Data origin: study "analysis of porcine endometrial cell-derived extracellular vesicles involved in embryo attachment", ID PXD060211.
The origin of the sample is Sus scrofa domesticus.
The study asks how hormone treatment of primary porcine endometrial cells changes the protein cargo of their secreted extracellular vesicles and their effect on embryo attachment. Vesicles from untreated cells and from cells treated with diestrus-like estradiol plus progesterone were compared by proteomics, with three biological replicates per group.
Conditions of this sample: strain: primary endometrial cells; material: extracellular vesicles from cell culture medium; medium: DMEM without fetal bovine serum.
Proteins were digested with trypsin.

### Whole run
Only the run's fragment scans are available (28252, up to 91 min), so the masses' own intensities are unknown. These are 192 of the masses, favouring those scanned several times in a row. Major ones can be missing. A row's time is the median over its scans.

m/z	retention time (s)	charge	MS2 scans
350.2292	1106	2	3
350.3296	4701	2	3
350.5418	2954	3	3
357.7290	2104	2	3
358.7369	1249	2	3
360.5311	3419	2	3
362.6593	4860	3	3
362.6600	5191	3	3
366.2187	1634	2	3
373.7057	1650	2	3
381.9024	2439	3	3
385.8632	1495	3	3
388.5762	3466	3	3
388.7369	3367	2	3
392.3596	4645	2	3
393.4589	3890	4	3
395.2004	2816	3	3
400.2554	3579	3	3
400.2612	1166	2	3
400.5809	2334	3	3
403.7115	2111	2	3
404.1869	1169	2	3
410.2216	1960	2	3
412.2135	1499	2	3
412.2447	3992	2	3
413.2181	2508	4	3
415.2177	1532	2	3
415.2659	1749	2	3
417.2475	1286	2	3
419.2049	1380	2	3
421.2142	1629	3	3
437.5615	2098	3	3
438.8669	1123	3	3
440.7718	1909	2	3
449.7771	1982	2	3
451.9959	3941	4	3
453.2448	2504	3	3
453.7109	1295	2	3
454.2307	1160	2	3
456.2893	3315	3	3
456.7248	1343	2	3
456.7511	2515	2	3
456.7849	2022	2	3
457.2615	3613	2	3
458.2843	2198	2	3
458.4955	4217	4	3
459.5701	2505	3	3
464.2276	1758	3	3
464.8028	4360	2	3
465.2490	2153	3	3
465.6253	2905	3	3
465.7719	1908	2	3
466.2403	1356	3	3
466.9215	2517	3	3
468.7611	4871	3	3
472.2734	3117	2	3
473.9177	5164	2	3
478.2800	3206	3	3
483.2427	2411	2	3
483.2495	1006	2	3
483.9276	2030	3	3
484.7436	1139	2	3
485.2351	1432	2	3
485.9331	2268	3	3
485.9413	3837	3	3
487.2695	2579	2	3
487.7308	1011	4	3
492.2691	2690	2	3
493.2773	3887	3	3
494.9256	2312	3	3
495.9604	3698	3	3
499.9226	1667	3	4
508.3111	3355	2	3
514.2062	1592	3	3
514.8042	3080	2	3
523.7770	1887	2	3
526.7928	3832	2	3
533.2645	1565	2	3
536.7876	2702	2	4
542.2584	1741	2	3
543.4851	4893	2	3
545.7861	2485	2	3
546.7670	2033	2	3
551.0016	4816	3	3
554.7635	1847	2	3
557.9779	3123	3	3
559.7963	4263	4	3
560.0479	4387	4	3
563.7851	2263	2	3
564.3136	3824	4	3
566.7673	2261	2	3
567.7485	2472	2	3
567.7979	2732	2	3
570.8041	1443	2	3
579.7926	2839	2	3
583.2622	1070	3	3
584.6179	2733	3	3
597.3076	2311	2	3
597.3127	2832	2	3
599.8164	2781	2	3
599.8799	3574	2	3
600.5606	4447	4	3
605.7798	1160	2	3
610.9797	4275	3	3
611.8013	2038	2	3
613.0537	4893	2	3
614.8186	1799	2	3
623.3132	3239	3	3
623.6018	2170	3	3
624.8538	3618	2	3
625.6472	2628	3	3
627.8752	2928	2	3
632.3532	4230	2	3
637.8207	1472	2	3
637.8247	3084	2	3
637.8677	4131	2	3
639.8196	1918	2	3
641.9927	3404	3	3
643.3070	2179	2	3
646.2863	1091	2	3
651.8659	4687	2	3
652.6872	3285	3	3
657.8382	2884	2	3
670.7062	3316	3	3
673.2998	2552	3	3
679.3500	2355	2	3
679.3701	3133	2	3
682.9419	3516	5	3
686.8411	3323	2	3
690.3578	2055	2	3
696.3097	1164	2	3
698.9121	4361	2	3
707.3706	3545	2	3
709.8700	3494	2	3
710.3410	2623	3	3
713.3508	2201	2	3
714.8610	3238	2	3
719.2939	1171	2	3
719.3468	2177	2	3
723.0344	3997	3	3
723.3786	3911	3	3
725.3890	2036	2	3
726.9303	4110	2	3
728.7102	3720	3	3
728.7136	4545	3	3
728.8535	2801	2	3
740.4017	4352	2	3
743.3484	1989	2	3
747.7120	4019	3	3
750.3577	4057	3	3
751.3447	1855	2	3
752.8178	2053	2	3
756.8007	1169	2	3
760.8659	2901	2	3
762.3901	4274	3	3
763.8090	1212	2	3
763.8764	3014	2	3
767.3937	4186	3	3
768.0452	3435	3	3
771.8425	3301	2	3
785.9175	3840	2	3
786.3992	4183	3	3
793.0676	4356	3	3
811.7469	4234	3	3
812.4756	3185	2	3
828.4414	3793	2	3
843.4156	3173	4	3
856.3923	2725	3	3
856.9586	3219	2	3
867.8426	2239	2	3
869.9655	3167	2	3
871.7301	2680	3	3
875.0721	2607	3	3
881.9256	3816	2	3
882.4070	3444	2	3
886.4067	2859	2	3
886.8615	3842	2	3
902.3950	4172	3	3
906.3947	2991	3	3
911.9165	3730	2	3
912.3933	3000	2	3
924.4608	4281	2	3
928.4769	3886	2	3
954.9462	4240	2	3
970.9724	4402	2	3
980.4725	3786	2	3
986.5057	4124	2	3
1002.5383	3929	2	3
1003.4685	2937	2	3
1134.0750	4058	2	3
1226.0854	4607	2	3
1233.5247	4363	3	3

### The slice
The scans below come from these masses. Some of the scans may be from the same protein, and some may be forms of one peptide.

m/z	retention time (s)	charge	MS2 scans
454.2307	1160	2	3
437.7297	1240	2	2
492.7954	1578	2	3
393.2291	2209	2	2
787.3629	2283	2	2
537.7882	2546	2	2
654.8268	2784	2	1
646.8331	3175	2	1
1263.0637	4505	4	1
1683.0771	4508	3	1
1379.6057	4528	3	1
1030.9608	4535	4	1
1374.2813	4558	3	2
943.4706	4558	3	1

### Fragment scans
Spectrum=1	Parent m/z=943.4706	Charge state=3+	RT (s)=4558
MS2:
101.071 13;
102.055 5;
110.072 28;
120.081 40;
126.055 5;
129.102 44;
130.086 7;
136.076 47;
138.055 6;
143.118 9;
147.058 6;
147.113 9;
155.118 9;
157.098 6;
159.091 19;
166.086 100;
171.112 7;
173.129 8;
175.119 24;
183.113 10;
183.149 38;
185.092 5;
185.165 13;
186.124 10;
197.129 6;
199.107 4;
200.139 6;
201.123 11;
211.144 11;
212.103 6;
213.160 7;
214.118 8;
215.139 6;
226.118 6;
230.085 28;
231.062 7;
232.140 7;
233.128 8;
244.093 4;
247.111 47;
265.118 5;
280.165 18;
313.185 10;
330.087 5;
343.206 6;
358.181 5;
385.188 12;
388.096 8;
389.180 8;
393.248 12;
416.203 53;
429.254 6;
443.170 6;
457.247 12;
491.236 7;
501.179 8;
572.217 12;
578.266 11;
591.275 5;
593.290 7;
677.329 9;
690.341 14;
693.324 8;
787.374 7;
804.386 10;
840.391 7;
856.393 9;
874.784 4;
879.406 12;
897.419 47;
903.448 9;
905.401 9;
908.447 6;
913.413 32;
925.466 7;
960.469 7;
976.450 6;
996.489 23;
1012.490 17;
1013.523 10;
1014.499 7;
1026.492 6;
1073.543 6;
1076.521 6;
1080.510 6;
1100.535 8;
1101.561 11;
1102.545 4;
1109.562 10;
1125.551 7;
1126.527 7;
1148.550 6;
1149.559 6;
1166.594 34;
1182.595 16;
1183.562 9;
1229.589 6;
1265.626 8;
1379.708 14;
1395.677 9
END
Matched peaks:
  175.119 y1 +R
  232.140 y2 +G
  693.324 y6
  856.393 y7 +Y
  913.413 y8 +G
  1012.490 y9 +V
  1182.595 y11 +GL
  247.111 b2 +VM[+15.9949]
  457.247 b4 +PI
  183.113 b2-CH4SO
  280.165 b3-CH4SO
  393.248 b4-CH4SO
  1109.562 b20-NH3(2+)
  429.254 a4
  313.185 int PSK
  358.181 int M[+15.9949]PI
  385.188 int PIC[+71.0371]
  591.275 int PSKDY
  690.341 int PSKDYV
  136.076 imm(Y)
  159.091 imm(W)
Putative IDs:
1. VM[+15.9949]PIC[+71.0371]LPSKDYVNVGLVGYVSGW[+31.9898]GR - outside chance
Source protein: Haptoglobin (HP, Q8SPS7), if the peptide is right

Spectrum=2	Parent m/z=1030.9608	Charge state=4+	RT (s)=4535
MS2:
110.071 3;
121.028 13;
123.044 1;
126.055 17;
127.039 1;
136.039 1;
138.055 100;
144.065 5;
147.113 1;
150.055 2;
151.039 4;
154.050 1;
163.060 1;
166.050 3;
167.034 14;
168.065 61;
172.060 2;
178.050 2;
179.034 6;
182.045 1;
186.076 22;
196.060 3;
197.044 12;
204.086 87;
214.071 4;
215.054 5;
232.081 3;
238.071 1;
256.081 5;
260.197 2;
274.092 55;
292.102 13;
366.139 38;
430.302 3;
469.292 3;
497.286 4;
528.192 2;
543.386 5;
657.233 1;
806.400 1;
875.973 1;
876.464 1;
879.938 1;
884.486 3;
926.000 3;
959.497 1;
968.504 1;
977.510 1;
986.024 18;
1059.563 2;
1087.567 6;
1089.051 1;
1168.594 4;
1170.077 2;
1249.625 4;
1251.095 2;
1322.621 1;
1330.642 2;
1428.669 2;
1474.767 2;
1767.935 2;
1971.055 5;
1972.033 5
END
Matched peaks:
  147.113 y1 +K
  260.197 y2 +I
  430.302 y4 +GL
  543.386 y5 +I
  497.286 b4
  469.292 a4
  138.055 oxonium HexNAc fragment
  144.065 oxonium HexNAc fragment
  168.065 oxonium HexNAc-2H2O
  186.076 oxonium HexNAc-H2O
  204.086 oxonium HexNAc
  366.139 oxonium HexHexNAc
  528.192 oxonium Hex2HexNAc
  884.486 Y0(2+)
  986.024 Y1(2+)
  1087.567 Y2(2+)
  1168.594 Y3(2+)
  1249.625 Y4(2+)
  1330.642 Y5(2+)
  1971.055 Y1
  110.071 imm(H)
Putative IDs:
1. VIFHPDNSTVDIGLIK, glycosylated (about 2353 Da of glycan, composition uncertain) - probable
Source protein: Haptoglobin (HP, Q8SPS7)

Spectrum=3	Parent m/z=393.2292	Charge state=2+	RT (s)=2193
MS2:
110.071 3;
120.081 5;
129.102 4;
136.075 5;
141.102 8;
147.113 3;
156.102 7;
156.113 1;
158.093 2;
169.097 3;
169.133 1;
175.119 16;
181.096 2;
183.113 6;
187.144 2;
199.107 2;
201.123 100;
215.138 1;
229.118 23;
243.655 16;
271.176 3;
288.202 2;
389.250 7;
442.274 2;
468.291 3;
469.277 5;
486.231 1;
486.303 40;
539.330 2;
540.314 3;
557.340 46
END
Matched peaks:
  175.119 y1 +R
  288.202 y2 +L
  389.250 y3 +T
  486.303 y4 +P
  243.655 y4(2+)
  557.340 y5 +A
  229.118 b2 +DI
  158.093 y1-NH3
  271.176 y2-NH3
  468.291 y4-H2O
  469.277 y4-NH3
  539.330 y5-H2O
  540.314 y5-NH3
  201.123 a2
  141.102 int AP-CO
  169.097 int AP
  181.096 int PT-H2O
  187.144 int TL-CO
  199.107 int PT
  215.138 int TL
Putative IDs:
1. DIAPTLR - secure
Source protein: Haptoglobin (HP, Q8SPS7)

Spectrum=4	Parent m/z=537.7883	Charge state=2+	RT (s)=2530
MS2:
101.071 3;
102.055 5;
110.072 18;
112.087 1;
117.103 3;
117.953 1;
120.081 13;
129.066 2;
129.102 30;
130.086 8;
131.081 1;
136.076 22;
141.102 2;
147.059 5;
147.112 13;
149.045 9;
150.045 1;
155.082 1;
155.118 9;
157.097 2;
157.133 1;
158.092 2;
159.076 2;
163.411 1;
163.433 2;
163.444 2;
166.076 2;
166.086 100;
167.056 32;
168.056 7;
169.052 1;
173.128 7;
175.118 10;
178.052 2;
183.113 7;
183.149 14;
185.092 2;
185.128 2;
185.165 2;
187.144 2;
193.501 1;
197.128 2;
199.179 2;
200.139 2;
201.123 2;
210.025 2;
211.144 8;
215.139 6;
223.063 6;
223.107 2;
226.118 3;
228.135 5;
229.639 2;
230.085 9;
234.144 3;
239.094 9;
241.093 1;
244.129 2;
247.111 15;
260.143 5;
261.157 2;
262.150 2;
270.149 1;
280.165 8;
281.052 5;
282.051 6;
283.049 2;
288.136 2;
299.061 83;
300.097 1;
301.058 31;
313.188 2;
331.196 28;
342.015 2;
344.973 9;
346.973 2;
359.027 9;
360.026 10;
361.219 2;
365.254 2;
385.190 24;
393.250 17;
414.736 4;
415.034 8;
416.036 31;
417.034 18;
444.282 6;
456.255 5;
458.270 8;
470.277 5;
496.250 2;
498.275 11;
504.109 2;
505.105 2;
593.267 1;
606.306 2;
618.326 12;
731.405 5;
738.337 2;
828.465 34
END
Matched peaks:
  147.112 y1 +K
  234.144 y2 +S
  331.196 y3 +P
  444.282 y4 +L
  618.326 y5 +C[+71.0371]
  731.405 y6 +I
  828.465 y7 +P
  414.736 y7(2+)
  247.111 b2 +VM[+15.9949]
  129.102 y1-H2O
  130.086 y1-NH3
  313.188 y3-H2O
  183.113 b2-CH4SO
  280.165 b3-CH4SO
  393.250 b4-CH4SO
Putative IDs:
1. VM[+15.9949]PIC[+71.0371]LPSK - probable
Source protein: Haptoglobin (HP, Q8SPS7)

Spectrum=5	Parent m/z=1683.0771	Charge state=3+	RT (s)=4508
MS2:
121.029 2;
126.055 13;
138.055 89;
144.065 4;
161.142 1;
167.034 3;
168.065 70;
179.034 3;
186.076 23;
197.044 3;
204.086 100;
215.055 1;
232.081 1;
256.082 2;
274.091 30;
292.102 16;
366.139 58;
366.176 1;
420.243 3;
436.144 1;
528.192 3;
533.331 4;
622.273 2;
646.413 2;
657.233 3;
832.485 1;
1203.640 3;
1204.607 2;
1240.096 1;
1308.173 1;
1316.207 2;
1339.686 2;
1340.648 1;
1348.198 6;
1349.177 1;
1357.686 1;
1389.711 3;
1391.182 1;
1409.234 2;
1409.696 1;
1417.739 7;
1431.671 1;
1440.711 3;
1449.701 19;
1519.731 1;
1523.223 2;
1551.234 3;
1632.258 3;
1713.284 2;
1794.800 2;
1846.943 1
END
Matched peaks: none made
Putative IDs: not identified

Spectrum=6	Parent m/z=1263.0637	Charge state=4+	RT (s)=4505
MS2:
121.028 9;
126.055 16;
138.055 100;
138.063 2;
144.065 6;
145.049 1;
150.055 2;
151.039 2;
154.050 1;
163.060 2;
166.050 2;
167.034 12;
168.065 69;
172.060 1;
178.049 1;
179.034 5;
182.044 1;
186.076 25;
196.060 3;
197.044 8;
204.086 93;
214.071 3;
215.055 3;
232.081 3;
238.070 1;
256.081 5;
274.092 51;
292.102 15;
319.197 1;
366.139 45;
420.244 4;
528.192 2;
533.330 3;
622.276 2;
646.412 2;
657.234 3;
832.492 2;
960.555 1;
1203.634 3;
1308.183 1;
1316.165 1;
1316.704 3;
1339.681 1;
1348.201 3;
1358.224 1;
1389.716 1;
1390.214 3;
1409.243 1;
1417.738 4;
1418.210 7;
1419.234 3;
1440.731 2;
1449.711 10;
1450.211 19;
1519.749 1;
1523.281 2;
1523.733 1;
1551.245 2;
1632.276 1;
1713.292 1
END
Matched peaks: none made
Putative IDs: none found

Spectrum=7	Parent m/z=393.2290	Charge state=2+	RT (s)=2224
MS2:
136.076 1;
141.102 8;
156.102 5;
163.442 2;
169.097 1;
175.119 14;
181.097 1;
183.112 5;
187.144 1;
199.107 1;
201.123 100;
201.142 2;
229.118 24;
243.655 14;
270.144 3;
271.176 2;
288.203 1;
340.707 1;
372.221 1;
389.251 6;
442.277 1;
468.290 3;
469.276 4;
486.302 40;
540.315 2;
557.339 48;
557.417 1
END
Same precursor as scan 3. The peaks in common include that scan's b2, y1, y2, y3, y4, y4(2+) and y5.
Matched peaks:
  175.119 y1 +R
  288.203 y2 +L
  389.251 y3 +T
  486.302 y4 +P
  243.655 y4(2+)
  557.339 y5 +A
  229.118 b2 +DI
  271.176 y2-NH3
  372.221 y3-NH3
  468.290 y4-H2O
  469.276 y4-NH3
  540.315 y5-NH3
  201.123 a2
  141.102 int AP-CO
  169.097 int AP
  181.097 int PT-H2O
  199.107 int PT
  270.144 int APT
Putative IDs:
1. DIAPTLR - secure
Source protein: Haptoglobin (HP, Q8SPS7)

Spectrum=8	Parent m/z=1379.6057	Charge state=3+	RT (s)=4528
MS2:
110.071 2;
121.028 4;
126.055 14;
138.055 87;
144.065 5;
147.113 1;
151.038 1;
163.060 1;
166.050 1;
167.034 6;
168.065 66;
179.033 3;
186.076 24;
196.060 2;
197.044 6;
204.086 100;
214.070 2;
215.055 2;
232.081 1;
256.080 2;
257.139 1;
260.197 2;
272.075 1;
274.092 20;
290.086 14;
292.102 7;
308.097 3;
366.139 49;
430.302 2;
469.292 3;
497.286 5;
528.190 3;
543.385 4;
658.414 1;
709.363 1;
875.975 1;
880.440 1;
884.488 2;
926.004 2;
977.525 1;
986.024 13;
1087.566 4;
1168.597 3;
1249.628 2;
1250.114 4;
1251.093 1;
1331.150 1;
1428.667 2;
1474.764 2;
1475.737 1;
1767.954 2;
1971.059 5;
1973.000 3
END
Matched peaks:
  147.113 y1 +K
  260.197 y2 +I
  430.302 y4 +GL
  543.385 y5 +I
  658.414 y6 +D
  497.286 b4
  709.363 b6 +PD
  469.292 a4
  138.055 oxonium HexNAc fragment
  144.065 oxonium HexNAc fragment
  168.065 oxonium HexNAc-2H2O
  186.076 oxonium HexNAc-H2O
  204.086 oxonium HexNAc
  274.092 oxonium NeuAc-H2O
  292.102 oxonium NeuAc
  366.139 oxonium HexHexNAc
  528.190 oxonium Hex2HexNAc
  884.488 Y0(2+)
  986.024 Y1(2+)
  1087.566 Y2(2+)
  1168.597 Y3(2+)
  1767.954 Y0
  110.071 imm(H)
Putative IDs:
1. VIFHPDNSTVDIGLIK carrying about 2368 Da of N-glycan of unsettled composition, taking the precursor as the M+1 isotope peak - probable
Source protein: Haptoglobin (HP, Q8SPS7)

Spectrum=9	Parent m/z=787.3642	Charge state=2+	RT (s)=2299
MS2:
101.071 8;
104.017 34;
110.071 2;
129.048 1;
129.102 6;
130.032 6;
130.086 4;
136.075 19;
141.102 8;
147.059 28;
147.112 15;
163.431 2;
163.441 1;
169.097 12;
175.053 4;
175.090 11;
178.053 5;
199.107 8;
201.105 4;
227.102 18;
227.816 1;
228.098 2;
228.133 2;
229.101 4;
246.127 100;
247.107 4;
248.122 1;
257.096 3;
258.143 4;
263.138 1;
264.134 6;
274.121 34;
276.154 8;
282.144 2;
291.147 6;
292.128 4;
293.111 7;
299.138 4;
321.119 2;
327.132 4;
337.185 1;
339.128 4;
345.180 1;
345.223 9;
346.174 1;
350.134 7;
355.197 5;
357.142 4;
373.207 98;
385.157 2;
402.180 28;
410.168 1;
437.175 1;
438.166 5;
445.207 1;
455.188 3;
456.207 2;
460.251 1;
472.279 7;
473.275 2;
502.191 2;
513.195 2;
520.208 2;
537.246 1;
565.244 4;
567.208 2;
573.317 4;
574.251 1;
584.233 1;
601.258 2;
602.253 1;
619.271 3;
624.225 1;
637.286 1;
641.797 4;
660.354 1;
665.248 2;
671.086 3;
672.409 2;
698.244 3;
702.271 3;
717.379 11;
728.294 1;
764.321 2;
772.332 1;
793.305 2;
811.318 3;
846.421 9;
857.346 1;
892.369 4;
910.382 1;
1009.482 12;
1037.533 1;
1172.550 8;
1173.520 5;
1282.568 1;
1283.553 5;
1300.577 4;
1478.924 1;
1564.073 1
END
Matched peaks:
  147.112 y1 +K
  276.154 y2 +E
  373.207 y3 +P
  472.279 y4 +V
  573.317 y5 +T
  660.354 y6 +S
  717.379 y7 +G
  846.421 y8 +E
  1009.482 y9 +Y
  1172.550 y10 +Y
  274.121 b2 +C[+71.0371]V
  402.180 b3 +Q
  565.244 b4 +Y
  857.346 b6 +YE
  129.102 y1-H2O
  130.086 y1-NH3
  258.143 y2-H2O
  355.197 y3-H2O
  641.797 y11-H2O(2+)
  385.157 b3-NH3
  147.059 a1
  246.127 a2
  537.246 a4
  199.107 int PE-CO
  227.102 int PE
  228.133 int VQ
  264.134 int QY-CO
  292.128 int QY
  293.111 int YE
  299.138 int YY-CO
  327.132 int YY
  350.134 int YEG
  455.188 int QYY
  513.195 int YYEG
  584.233 int QYYE
  101.071 imm(Q)
  136.075 imm(Y)
Putative IDs:
1. C[+71.0371]VQYYEGSTVPEK - probable
Source protein: Haptoglobin (HP, Q8SPS7)

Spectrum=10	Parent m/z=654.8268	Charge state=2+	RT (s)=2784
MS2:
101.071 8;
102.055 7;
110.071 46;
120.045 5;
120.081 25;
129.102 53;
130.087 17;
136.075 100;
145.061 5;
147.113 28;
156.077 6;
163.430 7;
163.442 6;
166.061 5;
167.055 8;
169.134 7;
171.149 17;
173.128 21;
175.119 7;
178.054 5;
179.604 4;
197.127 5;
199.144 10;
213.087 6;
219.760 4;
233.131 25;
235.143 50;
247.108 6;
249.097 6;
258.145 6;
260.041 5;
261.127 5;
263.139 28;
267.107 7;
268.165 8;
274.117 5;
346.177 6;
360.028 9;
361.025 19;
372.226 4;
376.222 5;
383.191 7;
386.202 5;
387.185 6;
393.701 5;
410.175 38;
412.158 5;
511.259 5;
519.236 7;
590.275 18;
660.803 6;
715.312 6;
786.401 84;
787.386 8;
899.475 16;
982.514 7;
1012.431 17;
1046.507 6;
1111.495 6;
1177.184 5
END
Matched peaks:
  147.113 y1 +K
  519.236 y4 +DQE
  590.275 y5 +A
  786.401 y7 +PV
  393.701 y7(2+)
  899.475 y8 +L
  1046.507 y9 +M[Oxidation]
  263.139 b2 +YV
  410.175 b3 +M[Oxidation]
  129.102 y1-H2O
  130.087 y1-NH3
  258.145 y2-H2O
  386.202 y3-H2O
  387.185 y3-NH3
  982.514 y9-CH4SO
  235.143 a2
  169.134 int PV-CO
  197.127 int PV
  233.131 int M[Oxidation]L-CO
  247.108 int VM[Oxidation]
  261.127 int M[Oxidation]L
  268.165 int PVA
  383.191 int PVAD
  101.071 imm(Q)
  102.055 imm(E)
  136.075 imm(Y)
Putative IDs:
1. YVM[Oxidation]LPVADQEK - secure
Source protein: Haptoglobin (HP, Q8SPS7)

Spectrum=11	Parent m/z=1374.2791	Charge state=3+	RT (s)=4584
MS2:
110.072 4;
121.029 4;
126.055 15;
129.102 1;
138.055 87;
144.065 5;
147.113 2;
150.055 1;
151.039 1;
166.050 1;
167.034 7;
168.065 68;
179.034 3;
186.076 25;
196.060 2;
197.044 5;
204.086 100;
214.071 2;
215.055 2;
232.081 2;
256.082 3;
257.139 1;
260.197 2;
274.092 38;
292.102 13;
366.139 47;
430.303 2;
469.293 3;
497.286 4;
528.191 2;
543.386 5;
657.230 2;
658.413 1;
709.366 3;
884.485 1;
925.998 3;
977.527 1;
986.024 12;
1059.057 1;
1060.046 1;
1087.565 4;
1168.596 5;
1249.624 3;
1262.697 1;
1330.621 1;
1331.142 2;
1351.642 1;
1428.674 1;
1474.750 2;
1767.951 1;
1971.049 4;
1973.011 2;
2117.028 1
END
Matched peaks:
  147.113 y1 +K
  260.197 y2 +I
  430.303 y4 +GL
  543.386 y5 +I
  658.413 y6 +D
  497.286 b4
  709.366 b6 +PD
  129.102 y1-H2O
  469.293 a4
  138.055 oxonium HexNAc fragment
  144.065 oxonium HexNAc fragment
  168.065 oxonium HexNAc-2H2O
  186.076 oxonium HexNAc-H2O
  204.086 oxonium HexNAc
  274.092 oxonium NeuAc-H2O
  292.102 oxonium NeuAc
  366.139 oxonium HexHexNAc
  528.191 oxonium Hex2HexNAc
  657.230 oxonium HexHexNAcNeuAc
  884.485 Y0(2+)
  986.024 Y1(2+)
  1059.057 Y1+Fuc(2+)
  1087.565 Y2(2+)
  1168.596 Y3(2+)
  1249.624 Y4(2+)
  1767.951 Y0
  1971.049 Y1
  110.072 imm(H)
Putative IDs:
1. VIFHPDN[Glycan:HexNAc4Hex5Fuc1NeuAc2]STVDIGLIK with an M+2 precursor - probable
Source protein: Haptoglobin (HP, Q8SPS7)

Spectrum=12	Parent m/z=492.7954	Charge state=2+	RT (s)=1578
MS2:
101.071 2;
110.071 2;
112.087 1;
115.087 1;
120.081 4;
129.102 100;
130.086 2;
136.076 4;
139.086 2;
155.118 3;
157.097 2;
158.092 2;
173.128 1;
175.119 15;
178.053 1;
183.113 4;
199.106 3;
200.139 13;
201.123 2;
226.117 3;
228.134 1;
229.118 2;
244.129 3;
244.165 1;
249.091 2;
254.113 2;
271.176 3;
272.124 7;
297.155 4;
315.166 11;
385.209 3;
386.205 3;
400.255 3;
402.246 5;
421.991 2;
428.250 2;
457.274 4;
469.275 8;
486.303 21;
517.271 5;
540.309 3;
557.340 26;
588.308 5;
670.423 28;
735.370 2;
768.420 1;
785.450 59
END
Relative to scan 3, this peptide measures about 199.13 Da heavier. The peaks in common include scan 3's y1, y4 and y5. Moved by the same mass: scan 3's b2 to 428.250 (b4 here).
Matched peaks:
  175.119 y1 +R
  486.303 y4 +PTL
  557.340 y5 +A
  670.423 y6 +I
  785.450 y7 +D
  457.274 y8(2+) +K
  200.139 b2 +AK
  315.166 b3 +D
  428.250 b4 +I
  158.092 y1-NH3
  271.176 y2-NH3
  469.275 y4-NH3
  540.309 y5-NH3
  768.420 y7-NH3
  183.113 b2-NH3
  297.155 b3-H2O
  400.255 a4
  199.106 int PT
  201.123 int DI-CO
  229.118 int DI
  244.129 int KD
  112.087 imm(R-NH3)
Putative IDs:
1. AKDIAPTLR - secure
Source protein: Haptoglobin (HP, Q8SPS7)

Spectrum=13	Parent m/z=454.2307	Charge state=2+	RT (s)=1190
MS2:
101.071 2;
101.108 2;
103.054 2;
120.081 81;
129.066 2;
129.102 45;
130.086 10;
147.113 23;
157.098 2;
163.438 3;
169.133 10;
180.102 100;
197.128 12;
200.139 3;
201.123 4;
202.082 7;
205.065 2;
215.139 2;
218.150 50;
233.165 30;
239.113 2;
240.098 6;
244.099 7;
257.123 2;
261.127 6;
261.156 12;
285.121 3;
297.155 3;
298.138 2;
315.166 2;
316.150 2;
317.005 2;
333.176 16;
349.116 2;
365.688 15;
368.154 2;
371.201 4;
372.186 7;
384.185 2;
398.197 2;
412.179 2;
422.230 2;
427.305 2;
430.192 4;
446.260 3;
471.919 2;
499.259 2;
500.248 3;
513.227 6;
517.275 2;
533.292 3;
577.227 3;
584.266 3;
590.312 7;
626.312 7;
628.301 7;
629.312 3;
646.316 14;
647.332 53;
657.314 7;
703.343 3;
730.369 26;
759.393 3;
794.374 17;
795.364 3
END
Matched peaks:
  147.113 y1 +K
  218.150 y2 +A
  333.176 y3 +D
  446.260 y4 +L
  533.292 y5 +S
  590.312 y6 +G
  647.332 y7 +G
  794.374 y8 +M[Oxidation]
  261.127 b2 +IM[Oxidation]
  129.102 y1-H2O
  130.086 y1-NH3
  200.139 y2-H2O
  201.123 y2-NH3
  315.166 y3-H2O
  316.150 y3-NH3
  730.369 y8-CH4SO
  197.128 b2-CH4SO
  626.312 b7-CH4SO
  422.230 prec-CH4SO(2+)
  202.082 int GGS
  349.116 int M[Oxidation]GGS
  101.108 imm(K)
Putative IDs:
1. IM[Oxidation]GGSLDAK - secure
Source protein: Haptoglobin (HP, Q8SPS7)

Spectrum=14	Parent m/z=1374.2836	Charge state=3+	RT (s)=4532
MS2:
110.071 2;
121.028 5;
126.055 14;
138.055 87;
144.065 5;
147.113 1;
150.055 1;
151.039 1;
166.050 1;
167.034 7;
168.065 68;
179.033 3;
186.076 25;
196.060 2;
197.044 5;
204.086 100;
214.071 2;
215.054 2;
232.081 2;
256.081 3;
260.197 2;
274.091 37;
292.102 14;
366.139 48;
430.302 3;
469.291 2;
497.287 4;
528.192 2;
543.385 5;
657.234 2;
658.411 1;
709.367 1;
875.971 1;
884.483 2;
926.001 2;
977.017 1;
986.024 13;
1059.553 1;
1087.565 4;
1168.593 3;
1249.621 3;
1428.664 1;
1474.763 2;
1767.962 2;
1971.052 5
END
Matched peaks:
  147.113 y1 +K
  260.197 y2 +I
  430.302 y4 +GL
  543.385 y5 +I
  658.411 y6 +D
  497.287 b4
  709.367 b6 +PD
  469.291 a4
  138.055 oxonium HexNAc fragment
  144.065 oxonium HexNAc fragment
  168.065 oxonium HexNAc-2H2O
  186.076 oxonium HexNAc-H2O
  204.086 oxonium HexNAc
  366.139 oxonium HexHexNAc
  528.192 oxonium Hex2HexNAc
  884.483 Y0(2+)
  986.024 Y1(2+)
  1087.565 Y2(2+)
  1168.593 Y3(2+)
  1249.621 Y4(2+)
  1767.962 Y0
  1971.052 Y1
  110.071 imm(H)
Putative IDs:
1. VIFHPDNSTVDIGLIK with an N-glycan of about 2353 Da, composition not settled - probable
Source protein: Haptoglobin (HP, Q8SPS7)

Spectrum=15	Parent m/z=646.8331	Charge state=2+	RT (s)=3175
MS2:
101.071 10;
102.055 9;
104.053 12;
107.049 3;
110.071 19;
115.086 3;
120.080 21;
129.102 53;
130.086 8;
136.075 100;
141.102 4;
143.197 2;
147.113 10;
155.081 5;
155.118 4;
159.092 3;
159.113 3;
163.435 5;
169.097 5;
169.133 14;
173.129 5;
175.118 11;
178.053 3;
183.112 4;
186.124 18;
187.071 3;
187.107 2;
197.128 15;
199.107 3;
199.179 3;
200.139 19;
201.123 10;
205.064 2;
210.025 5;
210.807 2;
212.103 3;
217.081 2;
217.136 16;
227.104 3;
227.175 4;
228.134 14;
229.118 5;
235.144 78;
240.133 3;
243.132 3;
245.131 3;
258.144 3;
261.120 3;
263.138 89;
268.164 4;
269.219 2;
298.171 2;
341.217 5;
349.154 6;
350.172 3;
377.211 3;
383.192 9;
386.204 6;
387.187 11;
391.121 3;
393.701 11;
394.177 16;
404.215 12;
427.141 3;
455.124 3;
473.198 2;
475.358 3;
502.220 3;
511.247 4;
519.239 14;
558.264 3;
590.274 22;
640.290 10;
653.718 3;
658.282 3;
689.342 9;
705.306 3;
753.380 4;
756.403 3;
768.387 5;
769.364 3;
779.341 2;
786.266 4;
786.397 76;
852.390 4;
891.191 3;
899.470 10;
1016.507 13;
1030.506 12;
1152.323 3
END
Compared with scan 10, the neutral mass is about 15.99 Da lighter. Recurring here: scan 10's b2, y1, y4, y5, y7, y7(2+) and y8. Moved by the same mass: that scan's b3 to 394.177, y9 to 1030.506.
Matched peaks:
  147.113 y1 +K
  404.215 y3 +QE
  519.239 y4 +D
  590.274 y5 +A
  689.342 y6 +V
  786.397 y7 +P
  393.701 y7(2+)
  899.470 y8 +L
  1030.506 y9 +M
  263.138 b2 +YV
  394.177 b3 +M
  129.102 y1-H2O
  130.086 y1-NH3
  258.144 y2-H2O
  386.204 y3-H2O
  387.187 y3-NH3
  502.220 y4-NH3
  768.387 y7-H2O
  769.364 y7-NH3
  245.131 b2-H2O
  756.403 b7-H2O
  235.144 a2
  169.133 int PV-CO
  187.071 int AD
  197.128 int PV
  268.164 int PVA
  383.192 int PVAD
  511.247 int PVADQ
  640.290 int PVADQE
  101.071 imm(Q)
  102.055 imm(E)
  104.053 imm(M)
  136.075 imm(Y)
Putative IDs:
1. YVMLPVADQEK - secure
Source protein: Haptoglobin (HP, Q8SPS7)

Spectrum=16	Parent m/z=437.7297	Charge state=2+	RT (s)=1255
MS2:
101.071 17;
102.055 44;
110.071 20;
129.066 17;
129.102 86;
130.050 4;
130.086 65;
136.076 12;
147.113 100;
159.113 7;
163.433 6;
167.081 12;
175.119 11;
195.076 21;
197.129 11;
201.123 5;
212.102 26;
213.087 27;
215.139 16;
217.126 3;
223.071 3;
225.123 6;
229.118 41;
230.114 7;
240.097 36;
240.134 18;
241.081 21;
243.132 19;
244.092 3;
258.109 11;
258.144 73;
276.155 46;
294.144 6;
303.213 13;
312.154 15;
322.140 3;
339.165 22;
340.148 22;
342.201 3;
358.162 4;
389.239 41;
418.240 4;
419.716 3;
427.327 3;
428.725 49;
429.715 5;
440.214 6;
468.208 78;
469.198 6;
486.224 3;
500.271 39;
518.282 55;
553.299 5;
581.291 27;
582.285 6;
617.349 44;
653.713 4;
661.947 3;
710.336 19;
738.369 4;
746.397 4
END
Matched peaks:
  147.113 y1 +K
  276.155 y2 +E
  389.239 y3 +I
  518.282 y4 +E
  617.349 y5 +V
  746.397 y6 +E
  258.109 b2 +QE
  486.224 b4 +VE
  129.102 y1-H2O
  130.086 y1-NH3
  258.144 y2-H2O
  500.271 y4-H2O
  240.097 b2-H2O
  241.081 b2-NH3
  339.165 b3-H2O
  340.148 b3-NH3
  468.208 b4-H2O
  469.198 b4-NH3
  581.291 b5-H2O
  710.336 b6-H2O
  101.071 a1
  230.114 a2
  428.725 prec-H2O(2+)
  201.123 int EV-CO
  215.139 int EI-CO
  225.123 int EI-H2O
  229.118 int EV
  243.132 int EI
  342.201 int VEI
  358.162 int EVE
  102.055 imm(E)
Putative IDs:
1. QEVEIEK - secure
Source protein: Haptoglobin (HP, Q8SPS7)

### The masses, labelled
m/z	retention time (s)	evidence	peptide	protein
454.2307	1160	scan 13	IM[Oxidation]GGSLDAK	HP
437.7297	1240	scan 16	QEVEIEK	HP
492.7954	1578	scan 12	AKDIAPTLR	HP
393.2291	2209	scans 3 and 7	DIAPTLR	HP
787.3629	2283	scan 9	C[+71.0371]VQYYEGSTVPEK	HP
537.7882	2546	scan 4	VM[+15.9949]PIC[+71.0371]LPSK	HP
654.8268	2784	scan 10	YVM[Oxidation]LPVADQEK	HP
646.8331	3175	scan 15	YVMLPVADQEK	HP
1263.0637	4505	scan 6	unknown	-
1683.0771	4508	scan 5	unknown	-
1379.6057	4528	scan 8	VIFHPDNSTVDIGLIK plus an N-glycan near 2368 Da; its composition is open, taking the precursor as the M+1 isotope peak	HP
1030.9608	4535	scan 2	VIFHPDNSTVDIGLIK carrying about 2353 Da of N-glycan of unsettled composition	HP
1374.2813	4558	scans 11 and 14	VIFHPDN[Glycan:HexNAc4Hex5Fuc1NeuAc2]STVDIGLIK with an M+2 precursor	HP
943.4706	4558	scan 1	VM[+15.9949]PIC[+71.0371]LPSKDYVNVGLVGYVSGW[+31.9898]GR (only a guess)	HP, if the peptide is right

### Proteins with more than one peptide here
- Scans 2, 3, 4, 7, 8, 9, 10, 11, 12, 13, 14, 15 and 16: 8 peptides of Haptoglobin (HP, Q8SPS7). These scans cover residues 103-111, 155-163, 170-192, 203-211 and 239-262 of its 347 residues. Scan 1 may belong here too.